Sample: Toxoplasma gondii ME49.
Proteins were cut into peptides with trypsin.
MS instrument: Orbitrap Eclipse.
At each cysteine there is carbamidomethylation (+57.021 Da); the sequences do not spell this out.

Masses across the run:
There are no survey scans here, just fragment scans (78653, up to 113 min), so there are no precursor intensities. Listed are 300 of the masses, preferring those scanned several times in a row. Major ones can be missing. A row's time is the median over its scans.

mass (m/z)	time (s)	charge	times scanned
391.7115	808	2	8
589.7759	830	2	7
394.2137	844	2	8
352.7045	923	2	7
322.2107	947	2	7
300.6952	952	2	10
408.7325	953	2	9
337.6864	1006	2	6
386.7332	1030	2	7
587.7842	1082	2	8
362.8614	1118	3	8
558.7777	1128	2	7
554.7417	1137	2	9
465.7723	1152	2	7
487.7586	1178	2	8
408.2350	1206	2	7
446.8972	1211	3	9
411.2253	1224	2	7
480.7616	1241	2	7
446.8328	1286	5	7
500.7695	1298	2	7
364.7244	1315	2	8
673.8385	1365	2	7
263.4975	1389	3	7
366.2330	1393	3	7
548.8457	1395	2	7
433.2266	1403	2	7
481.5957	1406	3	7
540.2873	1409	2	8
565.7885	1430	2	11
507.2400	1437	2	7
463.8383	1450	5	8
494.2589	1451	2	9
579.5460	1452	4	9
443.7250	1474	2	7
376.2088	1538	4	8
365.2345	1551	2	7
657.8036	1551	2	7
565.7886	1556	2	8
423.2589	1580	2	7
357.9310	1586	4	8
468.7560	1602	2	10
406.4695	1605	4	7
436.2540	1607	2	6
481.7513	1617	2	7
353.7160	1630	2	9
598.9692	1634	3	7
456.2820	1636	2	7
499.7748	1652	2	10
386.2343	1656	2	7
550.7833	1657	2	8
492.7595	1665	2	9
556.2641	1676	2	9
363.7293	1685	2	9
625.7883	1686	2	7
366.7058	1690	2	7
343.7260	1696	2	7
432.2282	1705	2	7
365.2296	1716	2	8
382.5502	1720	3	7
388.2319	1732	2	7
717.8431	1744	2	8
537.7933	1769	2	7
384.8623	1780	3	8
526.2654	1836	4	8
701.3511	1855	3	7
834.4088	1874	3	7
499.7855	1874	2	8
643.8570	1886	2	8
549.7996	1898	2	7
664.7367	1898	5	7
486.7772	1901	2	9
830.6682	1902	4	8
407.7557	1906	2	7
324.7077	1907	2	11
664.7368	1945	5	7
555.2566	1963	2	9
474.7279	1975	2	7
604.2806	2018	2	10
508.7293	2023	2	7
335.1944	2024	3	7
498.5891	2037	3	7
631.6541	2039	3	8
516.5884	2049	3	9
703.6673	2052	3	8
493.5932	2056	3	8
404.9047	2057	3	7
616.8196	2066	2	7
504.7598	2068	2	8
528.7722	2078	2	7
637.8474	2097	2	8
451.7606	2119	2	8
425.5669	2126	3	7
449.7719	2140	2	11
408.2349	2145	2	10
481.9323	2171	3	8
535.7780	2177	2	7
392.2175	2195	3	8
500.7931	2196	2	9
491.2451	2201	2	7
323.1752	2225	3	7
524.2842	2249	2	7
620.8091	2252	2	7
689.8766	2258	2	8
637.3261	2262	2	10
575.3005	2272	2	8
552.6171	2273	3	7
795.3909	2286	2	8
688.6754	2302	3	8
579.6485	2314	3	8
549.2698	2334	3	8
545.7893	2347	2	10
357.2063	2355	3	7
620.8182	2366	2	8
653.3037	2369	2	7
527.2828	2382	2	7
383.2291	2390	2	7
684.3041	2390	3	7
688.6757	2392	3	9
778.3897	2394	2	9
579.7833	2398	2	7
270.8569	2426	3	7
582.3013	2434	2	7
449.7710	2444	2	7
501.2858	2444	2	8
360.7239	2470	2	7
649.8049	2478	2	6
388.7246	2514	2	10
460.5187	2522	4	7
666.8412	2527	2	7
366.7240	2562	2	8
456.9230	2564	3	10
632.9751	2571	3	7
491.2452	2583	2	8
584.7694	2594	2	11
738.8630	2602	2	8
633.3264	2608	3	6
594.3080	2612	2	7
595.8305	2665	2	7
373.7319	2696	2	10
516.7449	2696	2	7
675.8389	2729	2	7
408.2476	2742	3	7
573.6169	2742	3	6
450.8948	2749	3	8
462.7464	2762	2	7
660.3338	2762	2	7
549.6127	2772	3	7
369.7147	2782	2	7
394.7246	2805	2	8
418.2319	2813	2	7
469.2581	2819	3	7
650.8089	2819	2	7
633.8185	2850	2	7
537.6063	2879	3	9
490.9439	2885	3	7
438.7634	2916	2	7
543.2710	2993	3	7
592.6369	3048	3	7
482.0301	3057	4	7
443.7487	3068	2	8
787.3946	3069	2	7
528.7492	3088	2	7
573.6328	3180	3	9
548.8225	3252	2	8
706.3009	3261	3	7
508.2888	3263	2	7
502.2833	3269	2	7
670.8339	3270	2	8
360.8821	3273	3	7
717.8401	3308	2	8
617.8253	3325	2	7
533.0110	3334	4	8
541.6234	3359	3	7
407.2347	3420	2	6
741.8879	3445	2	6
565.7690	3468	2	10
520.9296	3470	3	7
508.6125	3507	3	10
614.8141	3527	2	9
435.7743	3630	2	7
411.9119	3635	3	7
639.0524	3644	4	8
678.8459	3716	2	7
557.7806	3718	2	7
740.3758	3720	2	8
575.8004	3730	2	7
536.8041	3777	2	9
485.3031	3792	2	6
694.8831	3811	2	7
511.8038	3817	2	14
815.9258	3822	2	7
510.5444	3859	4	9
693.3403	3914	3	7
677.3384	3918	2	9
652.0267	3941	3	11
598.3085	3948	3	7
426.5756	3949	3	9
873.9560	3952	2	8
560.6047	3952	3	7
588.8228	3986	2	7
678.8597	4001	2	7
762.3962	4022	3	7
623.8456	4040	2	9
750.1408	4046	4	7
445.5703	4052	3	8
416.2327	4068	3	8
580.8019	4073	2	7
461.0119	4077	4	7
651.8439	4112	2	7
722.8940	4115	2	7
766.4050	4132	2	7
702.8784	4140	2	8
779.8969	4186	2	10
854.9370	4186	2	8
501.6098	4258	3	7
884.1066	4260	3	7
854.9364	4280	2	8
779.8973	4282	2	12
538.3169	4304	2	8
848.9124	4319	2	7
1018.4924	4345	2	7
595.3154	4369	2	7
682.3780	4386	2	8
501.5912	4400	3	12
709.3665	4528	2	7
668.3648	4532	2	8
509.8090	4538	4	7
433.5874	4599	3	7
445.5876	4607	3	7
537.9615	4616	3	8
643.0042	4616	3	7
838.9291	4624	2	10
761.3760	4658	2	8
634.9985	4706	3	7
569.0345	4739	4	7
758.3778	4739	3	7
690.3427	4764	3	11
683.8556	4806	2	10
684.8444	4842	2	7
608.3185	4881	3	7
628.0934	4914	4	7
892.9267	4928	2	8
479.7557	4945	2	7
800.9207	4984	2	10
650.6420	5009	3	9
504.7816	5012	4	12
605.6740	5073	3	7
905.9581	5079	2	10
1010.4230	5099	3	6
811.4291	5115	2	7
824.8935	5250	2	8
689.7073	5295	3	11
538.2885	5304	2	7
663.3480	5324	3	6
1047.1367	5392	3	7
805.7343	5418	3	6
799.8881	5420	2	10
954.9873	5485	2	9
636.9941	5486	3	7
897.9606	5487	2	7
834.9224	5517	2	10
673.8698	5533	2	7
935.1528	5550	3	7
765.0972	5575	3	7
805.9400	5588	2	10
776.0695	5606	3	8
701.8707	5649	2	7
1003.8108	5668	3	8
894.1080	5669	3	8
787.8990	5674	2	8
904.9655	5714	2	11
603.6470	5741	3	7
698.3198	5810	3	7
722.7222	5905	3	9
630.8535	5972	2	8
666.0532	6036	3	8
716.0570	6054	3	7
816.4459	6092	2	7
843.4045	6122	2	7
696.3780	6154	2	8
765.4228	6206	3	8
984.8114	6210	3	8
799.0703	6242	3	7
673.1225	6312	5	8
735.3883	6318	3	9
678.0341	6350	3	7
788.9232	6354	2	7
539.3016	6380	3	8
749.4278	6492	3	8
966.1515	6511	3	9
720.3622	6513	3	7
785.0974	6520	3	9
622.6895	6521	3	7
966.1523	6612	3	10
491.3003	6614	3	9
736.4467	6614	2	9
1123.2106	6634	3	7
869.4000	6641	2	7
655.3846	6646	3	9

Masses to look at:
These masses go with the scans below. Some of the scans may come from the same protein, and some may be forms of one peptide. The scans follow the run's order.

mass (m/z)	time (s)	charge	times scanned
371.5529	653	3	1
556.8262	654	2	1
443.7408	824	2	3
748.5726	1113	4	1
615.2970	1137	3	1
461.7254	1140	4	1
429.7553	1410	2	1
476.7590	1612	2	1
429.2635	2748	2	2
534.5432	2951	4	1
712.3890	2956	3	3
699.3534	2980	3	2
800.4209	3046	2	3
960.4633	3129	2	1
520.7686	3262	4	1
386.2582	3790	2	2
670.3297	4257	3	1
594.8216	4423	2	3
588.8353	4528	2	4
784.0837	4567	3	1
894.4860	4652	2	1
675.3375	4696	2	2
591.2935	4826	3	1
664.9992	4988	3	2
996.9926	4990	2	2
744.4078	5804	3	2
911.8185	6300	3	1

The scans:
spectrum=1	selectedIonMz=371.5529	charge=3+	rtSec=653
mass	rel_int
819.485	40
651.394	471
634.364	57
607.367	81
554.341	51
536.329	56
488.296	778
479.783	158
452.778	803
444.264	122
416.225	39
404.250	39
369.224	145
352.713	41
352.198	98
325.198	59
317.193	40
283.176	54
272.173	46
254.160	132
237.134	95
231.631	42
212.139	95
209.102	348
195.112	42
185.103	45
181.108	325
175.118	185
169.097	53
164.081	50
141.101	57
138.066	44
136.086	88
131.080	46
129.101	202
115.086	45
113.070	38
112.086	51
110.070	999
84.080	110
Potential peptides:
1) HAPRPGKPPR	0.99
Fragment ions: imm K-NH3 (84.080), imm H (110.070), imm R-NH3 (112.086), internal AP-CO (141.101), internal AP (169.097), y1 (175.118), a2 (181.108), internal PP (195.112), b2 (209.102), b4^2 (231.631), y2-H2O (254.160), y2 (272.173), internal PGK (283.176), internal APR (325.198), y3-NH3 (352.198), y3 (369.224), y7^2 (404.250), y8-NH3^2 (444.264), y8^2 (452.778), y9-NH3^2 (479.783), y9^2 (488.296), internal PRPGK (536.329), y5 (554.341), y6-NH3 (634.364), y6 (651.394)

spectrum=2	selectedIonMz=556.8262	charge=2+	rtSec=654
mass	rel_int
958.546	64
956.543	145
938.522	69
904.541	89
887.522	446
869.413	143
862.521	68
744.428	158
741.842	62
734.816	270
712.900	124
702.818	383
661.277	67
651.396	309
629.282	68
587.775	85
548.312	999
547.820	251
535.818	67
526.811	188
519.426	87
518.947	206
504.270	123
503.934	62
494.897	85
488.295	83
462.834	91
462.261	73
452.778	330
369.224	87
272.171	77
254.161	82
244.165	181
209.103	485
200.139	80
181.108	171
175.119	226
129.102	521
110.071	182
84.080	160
Same neutral mass as scan 1, at another charge and at about the same time. The peaks in common include that scan's b2, y1, y2, y3, y6, y8^2 and y9^2.
Potential peptides:
1) HAPRPGKPPR	0.99
Fragment ions: imm K-NH3 (84.080), imm H (110.071), y1 (175.119), a2 (181.108), b2 (209.103), y2-H2O (254.161), y2 (272.171), y3 (369.224), y8^2 (452.778), b4 (462.261), y9^2 (488.295), precursor-H2O^2 (547.820), precursor-NH3^2 (548.312), y6 (651.396), b7 (744.428), y8-NH3 (887.522), y8 (904.541), b9 (938.522), y9-NH3 (958.546)

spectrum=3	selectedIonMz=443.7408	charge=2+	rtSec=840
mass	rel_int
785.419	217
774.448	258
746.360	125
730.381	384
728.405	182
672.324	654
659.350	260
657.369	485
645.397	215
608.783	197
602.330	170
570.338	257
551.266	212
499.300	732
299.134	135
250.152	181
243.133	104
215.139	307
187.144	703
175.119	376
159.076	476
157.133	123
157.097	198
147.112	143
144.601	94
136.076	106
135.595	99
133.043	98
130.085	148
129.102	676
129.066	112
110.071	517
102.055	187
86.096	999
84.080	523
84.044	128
Potential peptides:
1) TGASAPLNR	0.99
Fragment ions: imm L/I (86.096), b2 (159.076), y1 (175.119), y4^2 (250.152), b4-H2O (299.134), y4 (499.300), y5 (570.338), y6 (657.369), y7 (728.405), y8 (785.419)

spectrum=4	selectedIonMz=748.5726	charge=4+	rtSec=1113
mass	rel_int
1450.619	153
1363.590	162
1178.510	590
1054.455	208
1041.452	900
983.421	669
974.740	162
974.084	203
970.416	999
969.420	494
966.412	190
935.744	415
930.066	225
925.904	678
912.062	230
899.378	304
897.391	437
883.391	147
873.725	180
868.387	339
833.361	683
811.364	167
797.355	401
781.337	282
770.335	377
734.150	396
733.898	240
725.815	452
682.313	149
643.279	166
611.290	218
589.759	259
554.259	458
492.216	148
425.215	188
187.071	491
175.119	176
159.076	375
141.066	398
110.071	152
Potential peptides:
1) ADADNRPAGDASGGASQSGQHAAETDESYR	0.99
Fragment ions: imm H (110.071), a2 (159.076), y1 (175.119), b2 (187.071), y3 (425.215), b10^2 (492.216), y4 (554.259), y10^2 (589.759), b6 (643.279), y13^2 (725.815), y6 (770.335), y14-NH3^2 (781.337), b8 (811.364), y15^2 (833.361), b9 (868.387), y26^3 (873.725), y17^2 (897.391), y7 (899.378), y27^3 (912.062), y18^2 (925.904), y28^3 (935.744), y19^2 (969.420), y8 (970.416), y29^3 (974.084), b10 (983.421), y9 (1041.452), b11 (1054.455), y10 (1178.510), y12 (1363.590), y13 (1450.619)

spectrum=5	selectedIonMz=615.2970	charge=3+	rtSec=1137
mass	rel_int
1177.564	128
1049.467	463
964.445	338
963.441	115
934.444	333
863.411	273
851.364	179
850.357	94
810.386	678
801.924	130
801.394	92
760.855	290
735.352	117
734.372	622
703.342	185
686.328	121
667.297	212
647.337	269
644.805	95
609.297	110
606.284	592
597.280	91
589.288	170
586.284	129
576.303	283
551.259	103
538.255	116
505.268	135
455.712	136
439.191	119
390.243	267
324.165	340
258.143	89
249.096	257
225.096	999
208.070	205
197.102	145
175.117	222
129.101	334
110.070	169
Potential peptides:
1) SHVDVEKDAESAADSKR	0.99
Fragment ions: imm H (110.070), y1 (175.117), a2 (197.102), b2 (225.096), internal EK (258.143), b3 (324.165), y3 (390.243), b4 (439.191), b8^2 (455.712), y4 (505.268), b5 (538.255), y5 (576.303), y16^3 (586.284), y11^2 (589.288), y12-H2O^2 (644.805), y6 (647.337), b6 (667.297), y13^2 (703.342), y7 (734.372), y14^2 (760.855), y15^2 (810.386), y8 (863.411), y9 (934.444), b9-H2O (963.441), y10 (1049.467), y11 (1177.564)

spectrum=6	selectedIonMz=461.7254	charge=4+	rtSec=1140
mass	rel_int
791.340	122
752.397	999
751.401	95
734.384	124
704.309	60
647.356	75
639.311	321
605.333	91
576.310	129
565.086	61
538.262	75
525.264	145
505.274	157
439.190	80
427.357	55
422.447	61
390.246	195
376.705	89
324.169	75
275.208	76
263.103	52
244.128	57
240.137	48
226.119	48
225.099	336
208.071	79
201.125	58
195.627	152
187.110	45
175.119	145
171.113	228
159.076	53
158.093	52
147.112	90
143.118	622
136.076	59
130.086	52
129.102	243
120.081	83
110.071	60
Same neutral mass as scan 5, at another charge and at about the same time. The peaks in common include that scan's b3, b4, b5, y1, y3, y4, y5 and y7.
Potential peptides:
1) SHVDVEKDAESAADSKR	0.99
Fragment ions: imm H (110.071), y1-NH3 (158.093), y1 (175.119), y3^2 (195.627), b2 (225.099), b3 (324.169), y3 (390.246), b4 (439.190), y4 (505.274), b5 (538.262), y5 (576.310), y7 (734.384)

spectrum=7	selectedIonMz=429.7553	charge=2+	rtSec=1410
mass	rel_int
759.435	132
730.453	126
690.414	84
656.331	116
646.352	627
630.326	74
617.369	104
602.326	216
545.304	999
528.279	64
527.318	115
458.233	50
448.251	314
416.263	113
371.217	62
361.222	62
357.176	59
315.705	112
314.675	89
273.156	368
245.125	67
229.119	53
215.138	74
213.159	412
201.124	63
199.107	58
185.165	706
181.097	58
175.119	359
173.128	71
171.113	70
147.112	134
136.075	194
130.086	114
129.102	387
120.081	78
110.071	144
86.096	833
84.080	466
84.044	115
Potential peptides:
1) VLTPSVSR	0.99
Fragment ions: imm L/I (86.096), internal TP-CO (171.113), y1 (175.119), internal TP-H2O (181.097), a2 (185.165), internal TP (199.107), b2 (213.159), internal LT (215.138), y2-NH3 (245.125), y5^2 (273.156), y6-H2O^2 (314.675), y3 (361.222), y7-H2O^2 (371.217), y4 (448.251), y5-NH3 (528.279), y5 (545.304), y6 (646.352), y7 (759.435)

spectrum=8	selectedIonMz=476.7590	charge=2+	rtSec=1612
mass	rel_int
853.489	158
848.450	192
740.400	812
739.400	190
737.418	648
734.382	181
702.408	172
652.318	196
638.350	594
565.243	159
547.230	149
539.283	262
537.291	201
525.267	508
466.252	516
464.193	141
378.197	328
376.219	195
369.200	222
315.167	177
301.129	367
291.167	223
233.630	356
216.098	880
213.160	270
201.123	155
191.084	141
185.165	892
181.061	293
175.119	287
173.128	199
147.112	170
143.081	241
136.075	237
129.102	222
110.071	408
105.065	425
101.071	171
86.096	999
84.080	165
Potential peptides:
1) SQVLFSSGK	0.99
Fragment ions: imm K-NH3 (84.080), imm L/I (86.096), imm Q (101.071), y1-H2O (129.102), y1 (147.112), b2 (216.098), y3 (291.167), b3 (315.167), y4 (378.197), y5 (525.267), y6 (638.350), y7 (737.418), y8-NH3 (848.450)
Probable co-eluting peptide: YHYTVIDAPGHR/3 at m/z 476.91, with y1 (175.119), b2 (301.129), y3 (369.200), b3 (464.193), y4 (466.252), y5 (537.291), b4 (565.243), y6 (652.318)

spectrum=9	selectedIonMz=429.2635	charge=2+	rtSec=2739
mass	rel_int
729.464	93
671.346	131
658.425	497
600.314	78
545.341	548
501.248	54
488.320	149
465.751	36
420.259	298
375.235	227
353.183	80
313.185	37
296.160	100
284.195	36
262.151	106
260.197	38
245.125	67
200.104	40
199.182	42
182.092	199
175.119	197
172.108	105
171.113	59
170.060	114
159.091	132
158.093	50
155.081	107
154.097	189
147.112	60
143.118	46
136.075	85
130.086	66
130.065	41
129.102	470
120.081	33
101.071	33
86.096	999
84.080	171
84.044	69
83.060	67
Potential peptides:
1) QALGLLSR	0.99
Fragment ions: imm Q-NH3 (84.044), imm L/I (86.096), a1 (101.071), internal LG-CO (143.118), y1-NH3 (158.093), internal LG (171.113), a2 (172.108), y1 (175.119), b2-H2O (182.092), b2 (200.104), y2-NH3 (245.125), y2 (262.151), internal LGL (284.195), b3-NH3 (296.160), b3 (313.185), b4-NH3 (353.183), y3 (375.235), precursor-H2O^2 (420.259), y4 (488.320), y5 (545.341), y6 (658.425), y7 (729.464)

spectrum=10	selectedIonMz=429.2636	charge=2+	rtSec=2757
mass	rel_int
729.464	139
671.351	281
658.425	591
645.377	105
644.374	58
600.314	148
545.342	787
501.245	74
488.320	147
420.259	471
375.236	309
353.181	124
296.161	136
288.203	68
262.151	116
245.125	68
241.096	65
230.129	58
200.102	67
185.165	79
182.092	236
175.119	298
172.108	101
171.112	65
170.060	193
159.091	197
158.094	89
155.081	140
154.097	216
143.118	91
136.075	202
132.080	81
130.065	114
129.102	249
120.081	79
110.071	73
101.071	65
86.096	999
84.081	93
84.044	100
The same precursor as scan 9 and at about the same time. Recurring here: scan 9's b2, y1, y2, y3, y4, y5, y6 and y7.
Potential peptides:
1) QALGLLSR	0.99
Fragment ions: imm Q-NH3 (84.044), imm L/I (86.096), a1 (101.071), internal LG-CO (143.118), y1-NH3 (158.094), internal LG (171.112), a2 (172.108), y1 (175.119), b2-H2O (182.092), b2 (200.102), y2-NH3 (245.125), y2 (262.151), b3-NH3 (296.161), b4-NH3 (353.181), y3 (375.236), precursor-H2O^2 (420.259), y4 (488.320), y5 (545.342), y6 (658.425), y7 (729.464)

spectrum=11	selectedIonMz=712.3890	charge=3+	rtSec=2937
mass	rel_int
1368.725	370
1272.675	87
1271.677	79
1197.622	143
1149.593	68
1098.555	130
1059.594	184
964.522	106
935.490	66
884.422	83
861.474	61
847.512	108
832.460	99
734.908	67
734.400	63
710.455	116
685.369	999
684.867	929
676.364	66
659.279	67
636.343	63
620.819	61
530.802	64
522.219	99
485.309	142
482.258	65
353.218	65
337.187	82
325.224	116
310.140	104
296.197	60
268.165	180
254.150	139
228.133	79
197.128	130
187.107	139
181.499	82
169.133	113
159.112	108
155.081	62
Potential peptides:
1) VSVEGPVVPPDPDHPKPQIK	0.90
Fragment ions: internal GP (155.081), a2 (159.112), internal PV-CO (169.133), b2 (187.107), internal PV (197.128), internal GPV (254.150), b3-H2O (268.165), internal PVV (296.197), internal PPD (310.140), internal GPVV (353.218), y4 (485.309), internal PPDPD (522.219), y11^2 (636.343), internal PPDPDH (659.279), y12^2 (684.867), y12^2 isotope (685.369), y6 (710.455), y13^2 (734.400), y15^2 (832.460), y7 (847.512), y9 (1059.594), y11 (1271.677), y11 isotope (1272.675), y12 (1368.725)

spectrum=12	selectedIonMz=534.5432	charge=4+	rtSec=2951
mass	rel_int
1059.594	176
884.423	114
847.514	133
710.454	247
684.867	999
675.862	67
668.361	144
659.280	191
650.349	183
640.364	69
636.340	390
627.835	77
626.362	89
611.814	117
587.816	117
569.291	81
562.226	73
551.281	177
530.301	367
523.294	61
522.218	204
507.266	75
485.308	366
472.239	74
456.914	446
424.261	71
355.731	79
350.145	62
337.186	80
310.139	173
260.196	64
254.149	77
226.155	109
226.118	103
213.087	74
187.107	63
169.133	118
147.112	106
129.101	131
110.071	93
The same neutral mass as scan 11, at another charge and at about the same time. The peaks in common include that scan's b2, y4, y6, y7, y9, y11^2 and y12^2.
Potential peptides:
1) VSVEGPVVPPDPDHPKPQIK	0.99
Fragment ions: imm H (110.071), y1-H2O (129.101), y1 (147.112), b2 (187.107), internal PD (213.087), internal PQ (226.118), internal PK (226.155), internal GPV (254.149), y2 (260.196), internal PPD (310.139), internal PDH (350.145), y6^2 (355.731), y7^2 (424.261), y12^3 (456.914), b5 (472.239), y4 (485.308), internal PPDPD (522.218), y9^2 (530.301), b6-H2O (551.281), internal PDPDH (562.226), b6 (569.291), y10^2 (587.816), y11^2 (636.340), a7 (640.364), y18^3 (650.349), internal PPDPDH (659.280), b7 (668.361), y12-H2O^2 (675.862), y12^2 (684.867), y6 (710.454), y7 (847.514), y9 (1059.594)

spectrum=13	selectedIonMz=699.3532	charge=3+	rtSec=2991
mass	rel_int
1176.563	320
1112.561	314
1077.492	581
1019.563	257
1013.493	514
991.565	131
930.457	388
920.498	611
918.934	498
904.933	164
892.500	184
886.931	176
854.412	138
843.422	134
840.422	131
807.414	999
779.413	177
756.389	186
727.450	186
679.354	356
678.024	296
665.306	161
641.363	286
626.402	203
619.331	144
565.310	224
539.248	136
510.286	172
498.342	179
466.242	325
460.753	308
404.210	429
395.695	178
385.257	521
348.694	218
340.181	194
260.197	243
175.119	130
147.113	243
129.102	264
Potential peptides:
1) RPPDVNQLVM(ox)SSHTEELK	0.99
Fragment ions: y1-H2O (129.102), y1 (147.113), y2 (260.197), b6^2 (340.181), b7-NH3^2 (395.695), b7^2 (404.210), b8^2 (460.753), b4 (466.242), b9^2 (510.286), y9^2 (539.248), b5 (565.310), y5 (619.331), precursor-CH4SO^3 (678.024), b6 (679.354), y6 (756.389), a7 (779.413), b7 (807.414), y7 (843.422), b15^2 (854.412), a8 (892.500), b16^2 (918.934), b8 (920.498), y8 (930.457), a9 (991.565), y9-CH4SO (1013.493), b9 (1019.563), y9 (1077.492), y10-CH4SO (1112.561), y10 (1176.563)

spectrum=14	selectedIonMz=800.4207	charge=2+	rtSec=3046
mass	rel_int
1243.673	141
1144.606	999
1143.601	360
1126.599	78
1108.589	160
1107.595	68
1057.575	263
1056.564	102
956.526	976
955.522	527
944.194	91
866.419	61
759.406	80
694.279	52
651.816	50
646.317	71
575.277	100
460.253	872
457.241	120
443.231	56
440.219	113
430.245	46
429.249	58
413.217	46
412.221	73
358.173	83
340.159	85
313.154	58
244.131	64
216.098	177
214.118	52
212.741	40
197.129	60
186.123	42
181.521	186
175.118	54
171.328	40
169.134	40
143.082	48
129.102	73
Potential peptides:
1) AATNVSTPVLADPTSR	0.99
Fragment ions: b2 (143.082), internal PV-CO (169.134), y1 (175.118), internal NV-CO (186.123), internal PV (197.129), internal NV (214.118), internal TN (216.098), b3 (244.131), b4-H2O (340.159), b4 (358.173), a5 (429.249), b5-NH3 (440.219), y4-NH3 (443.231), b5 (457.241), y4 (460.253), y5 (575.277), y6 (646.317), y7 (759.406), y9 (955.522), y10 (1056.564), y11 (1143.601)

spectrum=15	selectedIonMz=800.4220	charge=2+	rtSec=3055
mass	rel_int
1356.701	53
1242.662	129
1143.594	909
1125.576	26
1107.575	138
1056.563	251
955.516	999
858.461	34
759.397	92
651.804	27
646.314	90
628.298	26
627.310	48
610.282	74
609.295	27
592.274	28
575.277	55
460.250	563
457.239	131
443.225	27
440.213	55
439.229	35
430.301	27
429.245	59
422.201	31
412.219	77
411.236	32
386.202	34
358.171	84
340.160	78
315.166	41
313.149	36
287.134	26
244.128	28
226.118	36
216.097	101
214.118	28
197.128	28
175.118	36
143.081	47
Same precursor as scan 14 and at about the same time. Recurring here: that scan's y1, y4, y5, y6, y7, y9, y10 and y11.
Potential peptides:
1) AATNVSTPVLADPTSR	0.99
Fragment ions: b2 (143.081), y1 (175.118), internal PV (197.128), internal NV (214.118), internal TN (216.097), b3-H2O (226.118), b3 (244.128), internal ATN (287.134), internal TNV (315.166), b4-H2O (340.160), b4 (358.171), internal ATNV (386.202), a5 (429.245), b5-H2O (439.229), b5-NH3 (440.213), y4-NH3 (443.225), b5 (457.239), y4 (460.250), y5 (575.277), b7-H2O (627.310), y6 (646.314), y7 (759.397), y8 (858.461), y9 (955.516), y10 (1056.563), y11-H2O (1125.576), y11 (1143.594), y12 (1242.662), y13 (1356.701)

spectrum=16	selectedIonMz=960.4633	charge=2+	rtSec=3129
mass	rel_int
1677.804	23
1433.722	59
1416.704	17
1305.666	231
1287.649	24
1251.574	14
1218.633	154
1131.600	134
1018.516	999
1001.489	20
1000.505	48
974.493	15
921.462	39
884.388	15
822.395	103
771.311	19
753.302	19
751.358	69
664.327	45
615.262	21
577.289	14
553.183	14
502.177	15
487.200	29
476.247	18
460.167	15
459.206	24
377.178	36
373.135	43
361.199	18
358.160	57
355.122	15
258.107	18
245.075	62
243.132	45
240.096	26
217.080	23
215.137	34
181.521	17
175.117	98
Potential peptides:
1) LEDEQSSLPVASSTVSDR	0.99
Fragment ions: y1 (175.117), a2 (215.137), internal ED-CO (217.080), internal EQ-H2O (240.096), b2 (243.132), internal ED (245.075), internal EQ (258.107), internal DEQ-H2O (355.122), b3 (358.160), internal DEQ (373.135), y3 (377.178), a4 (459.206), internal DEQS (460.167), y4 (476.247), b4 (487.200), internal EDEQ (502.177), y5 (577.289), b5 (615.262), y6 (664.327), y7 (751.358), b7-H2O (771.311), y8 (822.395), y9 (921.462), y10-H2O (1000.505), y10-NH3 (1001.489), y10 (1018.516), y11 (1131.600), y12 (1218.633), y13-H2O (1287.649), y13 (1305.666), y14-NH3 (1416.704), y14 (1433.722), y16 (1677.804)

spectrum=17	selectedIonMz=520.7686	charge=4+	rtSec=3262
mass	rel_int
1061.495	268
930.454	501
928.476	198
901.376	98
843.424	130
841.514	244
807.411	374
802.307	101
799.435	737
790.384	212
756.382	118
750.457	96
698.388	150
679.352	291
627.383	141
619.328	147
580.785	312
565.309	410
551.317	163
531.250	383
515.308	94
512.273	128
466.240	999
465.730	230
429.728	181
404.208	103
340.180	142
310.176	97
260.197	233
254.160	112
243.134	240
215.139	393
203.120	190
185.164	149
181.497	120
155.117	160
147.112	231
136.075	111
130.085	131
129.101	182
Compared with scan 13, the neutral mass is about 15.99 Da lighter. The peaks in common include scan 13's b7, b7^2, y1, y2, y5, y6, y7 and y8. Moved by the same mass, divided by the ion's charge: that scan's y9 to 1061.495, y9^2 to 531.250.
Potential peptides:
1) RPPDVNQLVMSSHTEELK	0.99
Fragment ions: y1-H2O (129.101), y1-NH3 (130.085), y1 (147.112), b2 (254.160), y2 (260.197), b6^2 (340.180), b7^2 (404.208), y8^2 (465.730), b4 (466.240), y9^2 (531.250), b5 (565.309), y10^2 (580.785), y5 (619.328), b6 (679.352), y6 (756.382), b7-NH3 (790.384), b7 (807.411), y7 (843.424), y8 (930.454), y9 (1061.495)
Probable co-eluting peptide: LETFAAVYK/2 at m/z 521.28, with b2 (243.134), y2 (310.176), y5 (551.317), y6 (698.388), y7 (799.435), y8 (928.476)

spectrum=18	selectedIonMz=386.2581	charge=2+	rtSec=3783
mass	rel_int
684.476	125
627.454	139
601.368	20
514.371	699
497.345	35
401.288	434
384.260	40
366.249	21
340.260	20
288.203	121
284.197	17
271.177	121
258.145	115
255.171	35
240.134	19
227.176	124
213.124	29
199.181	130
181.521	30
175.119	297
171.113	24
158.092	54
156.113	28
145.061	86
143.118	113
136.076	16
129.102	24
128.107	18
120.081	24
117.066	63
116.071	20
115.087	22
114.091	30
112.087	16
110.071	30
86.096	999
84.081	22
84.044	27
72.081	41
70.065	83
Potential peptides:
1) SGLLLLR	0.99
Fragment ions: imm L/I (86.096), imm R-NH3 (112.087), a2 (117.066), internal GL-CO (143.118), b2 (145.061), y1-NH3 (158.092), internal GL (171.113), y1 (175.119), internal LL-CO (199.181), internal LL (227.176), b3-H2O (240.134), b3 (258.145), y2-NH3 (271.177), internal GLL (284.197), y2 (288.203), internal LLL (340.260), y3-NH3 (384.260), y3 (401.288), y4-NH3 (497.345), y4 (514.371), y5 (627.454), y6 (684.476)

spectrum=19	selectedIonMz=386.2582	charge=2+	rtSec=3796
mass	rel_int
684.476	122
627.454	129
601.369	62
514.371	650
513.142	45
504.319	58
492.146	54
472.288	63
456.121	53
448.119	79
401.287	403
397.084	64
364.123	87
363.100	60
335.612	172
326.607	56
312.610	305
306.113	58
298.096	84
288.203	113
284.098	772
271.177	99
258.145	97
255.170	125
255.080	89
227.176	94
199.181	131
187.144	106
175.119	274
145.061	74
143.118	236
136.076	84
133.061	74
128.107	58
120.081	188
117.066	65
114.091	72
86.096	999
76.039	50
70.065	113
Same precursor as scan 18 and at about the same time. The peaks in common include scan 18's b2, b3, y1, y2, y3, y4, y5 and y6.
Potential peptides:
1) SGLLLLR	0.99
Fragment ions: imm L/I (86.096), a2 (117.066), b2 (145.061), y1 (175.119), internal LL-CO (199.181), internal LL (227.176), b3 (258.145), y2-NH3 (271.177), y2 (288.203), y3 (401.287), y4 (514.371), y5 (627.454), y6 (684.476)

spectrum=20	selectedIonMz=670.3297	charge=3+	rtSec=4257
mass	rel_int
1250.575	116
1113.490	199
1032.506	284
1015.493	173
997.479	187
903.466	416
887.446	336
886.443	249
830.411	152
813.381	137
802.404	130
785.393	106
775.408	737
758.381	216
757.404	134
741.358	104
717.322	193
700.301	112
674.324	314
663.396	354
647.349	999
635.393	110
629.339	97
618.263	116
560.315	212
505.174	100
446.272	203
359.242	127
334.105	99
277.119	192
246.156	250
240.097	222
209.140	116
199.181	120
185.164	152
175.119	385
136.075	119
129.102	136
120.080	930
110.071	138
Potential peptides:
1) VLDM(ox)ANGLFEQQSNSLAR	0.99
Fragment ions: imm F (120.080), y1 (175.119), a2 (185.164), y2 (246.156), internal FE (277.119), internal DM(ox)A (334.105), y3 (359.242), y4 (446.272), y5 (560.315), y6-H2O (629.339), y6 (647.349), b7-NH3 (700.301), b7 (717.322), y7-H2O (757.404), y7-NH3 (758.381), y7 (775.408), b8-NH3 (813.381), b8 (830.411), y8-NH3 (886.443), y8 (903.466), y9-NH3 (1015.493), y9 (1032.506)

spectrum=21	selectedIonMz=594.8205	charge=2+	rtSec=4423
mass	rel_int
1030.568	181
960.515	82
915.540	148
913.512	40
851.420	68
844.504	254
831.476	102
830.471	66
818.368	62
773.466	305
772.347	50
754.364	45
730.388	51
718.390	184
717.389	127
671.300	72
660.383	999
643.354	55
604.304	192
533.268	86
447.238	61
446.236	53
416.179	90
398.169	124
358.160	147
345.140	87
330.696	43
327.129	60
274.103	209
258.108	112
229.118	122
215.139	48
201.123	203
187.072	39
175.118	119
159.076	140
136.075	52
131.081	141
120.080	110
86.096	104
Potential peptides:
1) SADAALPQFLR	0.99
Fragment ions: imm L/I (86.096), imm F (120.080), a2 (131.081), b2 (159.076), y1 (175.118), internal AD (187.072), internal ADA (258.108), b3 (274.103), b4-H2O (327.129), y5^2 (330.696), b4 (345.140), b5-H2O (398.169), b5 (416.179), y5-NH3 (643.354), y5 (660.383), y6 (773.466), y7 (844.504), y8 (915.540), y9 (1030.568)

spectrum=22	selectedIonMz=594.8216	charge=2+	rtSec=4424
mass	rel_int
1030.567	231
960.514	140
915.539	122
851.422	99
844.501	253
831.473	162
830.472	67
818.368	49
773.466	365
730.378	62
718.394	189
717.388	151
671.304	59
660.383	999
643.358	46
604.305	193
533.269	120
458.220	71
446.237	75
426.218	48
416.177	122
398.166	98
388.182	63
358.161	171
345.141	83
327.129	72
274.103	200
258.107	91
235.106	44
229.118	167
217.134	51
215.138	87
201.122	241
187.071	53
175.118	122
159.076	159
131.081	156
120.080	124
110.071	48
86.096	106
Same precursor as scan 21 and at about the same time. Shared peaks include scan 21's b4, b5, y1, y5, y6, y7, y8 and y9.
Potential peptides:
1) SADAALPQFLR	0.99
Fragment ions: imm L/I (86.096), imm F (120.080), a2 (131.081), b2 (159.076), y1 (175.118), internal AD (187.071), internal ADA (258.107), b3 (274.103), b4-H2O (327.129), b4 (345.141), a5 (388.182), b5-H2O (398.166), b5 (416.177), y5-NH3 (643.358), y5 (660.383), y6 (773.466), y7 (844.501), y8 (915.539), y9 (1030.567)

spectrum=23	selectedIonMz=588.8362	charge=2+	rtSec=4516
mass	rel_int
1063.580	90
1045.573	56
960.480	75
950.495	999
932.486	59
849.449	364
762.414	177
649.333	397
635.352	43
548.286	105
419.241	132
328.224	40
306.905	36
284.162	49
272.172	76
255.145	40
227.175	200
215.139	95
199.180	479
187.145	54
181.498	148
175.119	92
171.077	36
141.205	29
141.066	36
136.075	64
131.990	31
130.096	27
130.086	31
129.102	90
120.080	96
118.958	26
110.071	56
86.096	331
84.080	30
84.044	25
Potential peptides:
1) LLTSLTEFPR	0.99
Fragment ions: imm E-H2O (84.044), imm L/I (86.096), imm F (120.080), y1 (175.119), internal LT-CO (187.145), a2 (199.180), internal LT (215.139), b2 (227.175), y2-NH3 (255.145), y2 (272.172), b3 (328.224), y3 (419.241), y4 (548.286), y5 (649.333), y6 (762.414), y7 (849.449), y8-H2O (932.486), y8 (950.495), y9-H2O (1045.573), y9 (1063.580)

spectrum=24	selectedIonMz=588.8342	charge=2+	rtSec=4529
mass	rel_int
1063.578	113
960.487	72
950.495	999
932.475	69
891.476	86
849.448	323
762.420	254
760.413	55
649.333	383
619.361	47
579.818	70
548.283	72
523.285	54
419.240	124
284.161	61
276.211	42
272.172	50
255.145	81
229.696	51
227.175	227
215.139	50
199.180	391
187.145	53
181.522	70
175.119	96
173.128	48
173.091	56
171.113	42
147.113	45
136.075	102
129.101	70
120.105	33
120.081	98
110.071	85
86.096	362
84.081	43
Same precursor as scan 23 and at about the same time. Recurring here: that scan's y2, y3, y4, y5, y6, y7, y8 and y9.
Potential peptides:
1) LLTSLTEFPR	0.99
Fragment ions: imm L/I (86.096), imm F (120.081), y1 (175.119), internal LT-CO (187.145), a2 (199.180), internal LT (215.139), b2 (227.175), y2-NH3 (255.145), y2 (272.172), y3 (419.240), y9-H2O^2 (523.285), y4 (548.283), y5 (649.333), y6 (762.420), y7 (849.448), y8 (950.495), y9 (1063.578)

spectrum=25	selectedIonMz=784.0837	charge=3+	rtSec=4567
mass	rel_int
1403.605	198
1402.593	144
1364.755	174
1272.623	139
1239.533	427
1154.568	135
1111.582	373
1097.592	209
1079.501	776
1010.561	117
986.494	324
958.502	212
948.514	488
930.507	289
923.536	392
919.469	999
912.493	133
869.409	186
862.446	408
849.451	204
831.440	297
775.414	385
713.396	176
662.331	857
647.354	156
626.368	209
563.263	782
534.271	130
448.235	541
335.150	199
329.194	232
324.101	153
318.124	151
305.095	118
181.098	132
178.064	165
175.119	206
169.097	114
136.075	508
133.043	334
Potential peptides:
1) DREASQLSVPAVSSPLSPTVPGR	0.90
Fragment ions: y1 (175.119), y3 (329.194), b6-H2O^2 (335.150), y6 (626.368), b13-NH3^2 (662.331), y7 (713.396), b8-H2O (869.409), y9 (923.536), a9 (958.502), b9 (986.494), y10 (1010.561), y11 (1097.592), b11 (1154.568), y14 (1364.755)
Probable co-eluting peptide: IPEHGLTTVYCCGSLVDLCR/3 at m/z 784.04, with y3 (448.235), b5 (534.271), y4 (563.263), b6 (647.354), y6 (775.414), b8 (849.451), y7 (862.446), y8 (919.469), b9 (948.514), y9 (1079.501), b10 (1111.582), y10 (1239.533), y11 (1402.593)

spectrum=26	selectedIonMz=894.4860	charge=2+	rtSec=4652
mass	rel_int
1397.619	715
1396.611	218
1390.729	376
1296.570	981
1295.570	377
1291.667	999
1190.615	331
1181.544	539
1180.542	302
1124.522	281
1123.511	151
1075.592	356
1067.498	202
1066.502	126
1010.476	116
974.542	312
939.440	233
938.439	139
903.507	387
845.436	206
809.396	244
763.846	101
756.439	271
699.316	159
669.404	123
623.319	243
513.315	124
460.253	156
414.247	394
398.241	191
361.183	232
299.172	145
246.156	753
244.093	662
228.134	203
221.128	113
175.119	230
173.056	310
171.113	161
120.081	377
Potential peptides:
1) VAVQVTDTAFSGVVPAAR	0.99
Fragment ions: imm F (120.081), b2 (171.113), y1 (175.119), internal VQ (228.134), y2 (246.156), internal AVQ (299.172), b4 (398.241), y4 (414.247), y5 (513.315), y7 (669.404), y8 (756.439), y9 (903.507), y10 (974.542), y11 (1075.592), y12 (1190.615), y13 (1291.667), y14 (1390.729)

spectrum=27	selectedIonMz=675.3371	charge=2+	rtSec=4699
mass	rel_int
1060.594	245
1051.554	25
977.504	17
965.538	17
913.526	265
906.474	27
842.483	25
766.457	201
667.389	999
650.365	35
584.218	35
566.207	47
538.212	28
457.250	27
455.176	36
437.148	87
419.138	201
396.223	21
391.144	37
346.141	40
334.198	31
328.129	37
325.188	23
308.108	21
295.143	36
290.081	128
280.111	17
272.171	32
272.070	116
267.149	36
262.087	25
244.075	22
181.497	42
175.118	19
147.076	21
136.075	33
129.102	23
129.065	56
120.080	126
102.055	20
Potential peptides:
1) ECFFVPINAPR	0.99
Fragment ions: a1 (102.055), imm F (120.080), y1 (175.118), a2 (262.087), internal FF-CO (267.149), b2-H2O (272.070), y2 (272.171), internal CF-CO (280.111), b2 (290.081), internal FF (295.143), internal CF (308.108), internal PIN (325.188), y6^2 (334.198), internal PINA (396.223), b3-H2O (419.138), b3 (437.148), internal CFF (455.176), y4 (457.250), b4-H2O (566.207), b4 (584.218), y6-NH3 (650.365), y6 (667.389), y7 (766.457), y8 (913.526), y9 (1060.594)

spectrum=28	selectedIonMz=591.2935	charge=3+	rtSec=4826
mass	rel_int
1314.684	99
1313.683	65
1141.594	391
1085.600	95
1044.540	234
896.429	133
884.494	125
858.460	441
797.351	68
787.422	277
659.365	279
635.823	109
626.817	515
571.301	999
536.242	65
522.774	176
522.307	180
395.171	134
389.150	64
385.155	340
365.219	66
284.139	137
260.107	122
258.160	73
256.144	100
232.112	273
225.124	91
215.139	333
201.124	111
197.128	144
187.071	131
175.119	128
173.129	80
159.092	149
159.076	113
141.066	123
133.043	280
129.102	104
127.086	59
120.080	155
Potential peptides:
1) ELCVEPWAQHFSIR	0.99
Fragment ions: imm F (120.080), imm C(cam) (133.043), imm W (159.092), internal SI-CO (173.129), y1 (175.119), internal SI (201.124), a2 (215.139), b2-H2O (225.124), internal CV-CO (232.112), internal PW-CO (256.144), internal CV (260.107), internal PW (284.139), b3-H2O (385.155), internal CVE (389.150), y4 (522.307), y8^2 (522.774), y9^2 (571.301), y10-H2O^2 (626.817), y10^2 (635.823), y5 (659.365), y6 (787.422), y7 (858.460), y8 (1044.540), y9 (1141.594)

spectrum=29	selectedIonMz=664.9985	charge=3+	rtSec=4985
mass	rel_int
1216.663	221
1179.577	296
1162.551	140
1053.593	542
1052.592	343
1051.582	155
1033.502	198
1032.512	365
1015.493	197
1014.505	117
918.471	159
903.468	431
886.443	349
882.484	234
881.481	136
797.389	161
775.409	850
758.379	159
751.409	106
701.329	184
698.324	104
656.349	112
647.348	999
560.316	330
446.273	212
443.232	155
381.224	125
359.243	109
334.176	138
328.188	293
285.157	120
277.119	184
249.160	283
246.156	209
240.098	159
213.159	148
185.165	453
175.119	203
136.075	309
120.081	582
Compared with scan 20, the neutral mass is about 15.99 Da lighter. The peaks in common include scan 20's y2, y3, y4, y5, y6, y7, y8 and y9. Shifted by that mass: scan 20's b7 to 701.329.
Potential peptides:
1) VLDMANGLFEQQSNSLAR	0.99
Fragment ions: imm F (120.081), y1 (175.119), a2 (185.165), b2 (213.159), y2 (246.156), internal FE (277.119), internal NGL (285.157), b3 (328.188), y3 (359.243), y8-H2O^2 (443.232), y4 (446.273), y5 (560.316), y6 (647.348), b7 (701.329), y7-NH3 (758.379), y7 (775.409), b8-NH3 (797.389), y8-NH3 (886.443), y8 (903.468), y9-H2O (1014.505), y9-NH3 (1015.493), y9 (1032.512), y10-NH3 (1162.551), y10 (1179.577)

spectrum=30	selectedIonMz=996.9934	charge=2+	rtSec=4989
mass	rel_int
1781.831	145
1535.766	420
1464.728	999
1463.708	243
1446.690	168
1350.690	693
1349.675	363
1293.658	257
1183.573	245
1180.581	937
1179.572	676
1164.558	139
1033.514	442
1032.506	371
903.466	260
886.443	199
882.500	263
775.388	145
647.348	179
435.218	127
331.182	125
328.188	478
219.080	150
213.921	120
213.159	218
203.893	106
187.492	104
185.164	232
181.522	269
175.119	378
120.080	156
Same neutral mass as scan 29, in a different charge state and at about the same time. The peaks in common include scan 29's b2, b3, y1, y6, y8, y9 and y10.
Potential peptides:
1) VLDMANGLFEQQSNSLAR	0.99
Fragment ions: imm F (120.080), y1 (175.119), a2 (185.164), b2 (213.159), b3 (328.188), y6 (647.348), y8-NH3 (886.443), y8 (903.466), y9 (1032.506), y9 isotope (1033.514), y10 (1179.572), y10 isotope (1180.581), y12 (1349.675), y13-NH3 (1446.690), y13 (1463.708)

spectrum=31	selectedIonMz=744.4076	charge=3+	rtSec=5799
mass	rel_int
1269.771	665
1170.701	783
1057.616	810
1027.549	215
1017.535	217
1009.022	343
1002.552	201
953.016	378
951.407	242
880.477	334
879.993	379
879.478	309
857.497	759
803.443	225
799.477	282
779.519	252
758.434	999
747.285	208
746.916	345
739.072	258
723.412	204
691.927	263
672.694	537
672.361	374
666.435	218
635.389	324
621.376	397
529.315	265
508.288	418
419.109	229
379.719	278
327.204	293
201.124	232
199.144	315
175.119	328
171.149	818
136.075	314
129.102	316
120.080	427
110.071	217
Potential peptides:
1) VVQM(ox)CSQIVLSLVHIYAVR	0.99
Fragment ions: imm H (110.071), imm Y (136.075), a2 (171.149), y1 (175.119), b2 (199.144), internal LS (201.124), b3 (327.204), y6^2 (379.719), y4 (508.288), y9^2 (529.315), y5 (621.376), y11^2 (635.389), y12^2 (691.927), y6 (758.434), y14^2 (799.477), y7 (857.497), y15^2 (879.478), y16^2 (953.016), y9 (1057.616), y10 (1170.701), y11 (1269.771)

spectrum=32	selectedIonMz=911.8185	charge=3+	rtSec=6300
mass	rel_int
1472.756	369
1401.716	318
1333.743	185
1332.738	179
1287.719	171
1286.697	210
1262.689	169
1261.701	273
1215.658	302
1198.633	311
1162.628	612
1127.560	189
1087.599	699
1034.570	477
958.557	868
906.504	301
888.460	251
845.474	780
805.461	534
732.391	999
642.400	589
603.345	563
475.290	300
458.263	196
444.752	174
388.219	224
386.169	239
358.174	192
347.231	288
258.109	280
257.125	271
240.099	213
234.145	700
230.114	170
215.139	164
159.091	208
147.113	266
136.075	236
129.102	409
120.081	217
Potential peptides:
1) KLWTIYTQQVADAQELLEQQISK	0.99
Fragment ions: y1-H2O (129.102), imm Y (136.075), y1 (147.113), imm W (159.091), internal TI (215.139), internal TQ (230.114), y2 (234.145), internal QE-H2O (240.099), internal QQ (257.125), internal QE (258.109), y3 (347.231), internal TQQ (358.174), internal EQQ (386.169), b7-H2O^2 (444.752), y4-NH3 (458.263), y4 (475.290), y5 (603.345), b5 (642.400), y6 (732.391), b6 (805.461), y7 (845.474), b15^2 (888.460), b7 (906.504), y8 (958.557), b8 (1034.570), y9 (1087.599), b9 (1162.628), y10-NH3 (1198.633), y10 (1215.658), b10 (1261.701), y11 (1286.697), b11 (1332.738), b11 isotope (1333.743), y12 (1401.716), y13 (1472.756)

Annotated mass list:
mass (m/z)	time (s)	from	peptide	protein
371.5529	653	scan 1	HAPRPGKPPR	TFIIS N-terminal domain-containing protein (S8EY76)
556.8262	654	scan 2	HAPRPGKPPR	TFIIS N-terminal domain-containing protein (S8EY76)
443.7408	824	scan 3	TGASAPLNR	TFIIS N-terminal domain-containing protein (S8EY76)
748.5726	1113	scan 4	ADADNRPAGDASGGASQSGQHAAETDESYR	TFIIS N-terminal domain-containing protein (S8EY76)
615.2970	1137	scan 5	SHVDVEKDAESAADSKR	TFIIS N-terminal domain-containing protein (S8EY76)
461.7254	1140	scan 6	SHVDVEKDAESAADSKR	TFIIS N-terminal domain-containing protein (S8EY76)
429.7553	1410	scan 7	VLTPSVSR	TFIIS N-terminal domain-containing protein (S8EY76)
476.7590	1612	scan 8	SQVLFSSGK	GOLD domain-containing protein (S8EZI3)
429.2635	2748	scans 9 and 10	QALGLLSR	TFIIS N-terminal domain-containing protein (S8EY76)
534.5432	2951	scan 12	VSVEGPVVPPDPDHPKPQIK	GOLD domain-containing protein (S8EZI3)
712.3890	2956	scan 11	VSVEGPVVPPDPDHPKPQIK	GOLD domain-containing protein (S8EZI3)
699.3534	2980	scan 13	RPPDVNQLVM(ox)SSHTEELK	GOLD domain-containing protein (S8EZI3)
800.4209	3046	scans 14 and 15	AATNVSTPVLADPTSR	TFIIS N-terminal domain-containing protein (S8EY76)
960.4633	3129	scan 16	LEDEQSSLPVASSTVSDR	TFIIS N-terminal domain-containing protein (S8EY76)
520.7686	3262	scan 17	RPPDVNQLVMSSHTEELK	GOLD domain-containing protein (S8EZI3)
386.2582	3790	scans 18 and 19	SGLLLLR	TFIIS N-terminal domain-containing protein (S8EY76)
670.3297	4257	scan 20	VLDM(ox)ANGLFEQQSNSLAR	GOLD domain-containing protein (S8EZI3)
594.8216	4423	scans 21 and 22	SADAALPQFLR	TFIIS N-terminal domain-containing protein (S8EY76)
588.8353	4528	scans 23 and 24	LLTSLTEFPR	TFIIS N-terminal domain-containing protein (S8EY76)
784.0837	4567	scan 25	DREASQLSVPAVSSPLSPTVPGR	TFIIS N-terminal domain-containing protein (S8EY76)
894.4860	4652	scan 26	VAVQVTDTAFSGVVPAAR	TFIIS N-terminal domain-containing protein (S8EY76)
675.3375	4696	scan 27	ECFFVPINAPR	GOLD domain-containing protein (S8EZI3)
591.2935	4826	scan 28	ELCVEPWAQHFSIR	TFIIS N-terminal domain-containing protein (S8EY76)
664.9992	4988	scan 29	VLDMANGLFEQQSNSLAR	GOLD domain-containing protein (S8EZI3)
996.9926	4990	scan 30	VLDMANGLFEQQSNSLAR	GOLD domain-containing protein (S8EZI3)
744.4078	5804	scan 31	VVQM(ox)CSQIVLSLVHIYAVR	GOLD domain-containing protein (S8EZI3)
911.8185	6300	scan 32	KLWTIYTQQVADAQELLEQQISK	TFIIS N-terminal domain-containing protein (S8EY76)

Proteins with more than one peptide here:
- Scans 1, 2, 3, 4, 5, 6, 7, 9, 10, 14, 15, 16, 18, 19, 21, 22, 23, 24, 25, 26, 28 and 32: 15 peptides of TFIIS N-terminal domain-containing protein (TGME49_269710, S8EY76). These scans cover residues 100-159, 177-199, 232-248, 315-344, 487-509, 553-562, 605-614, 785-801, 982-995, 1000-1010 and 1012-1018 of its 1612 residues.
- Scans 8, 11, 12, 13, 17, 20, 27, 29, 30 and 31: 6 peptides of GOLD domain-containing protein (TGME49_237250, S8EZI3). These scans cover residues 64-74, 92-120, 172-189, 195-212 and 232-250 of its 259 residues.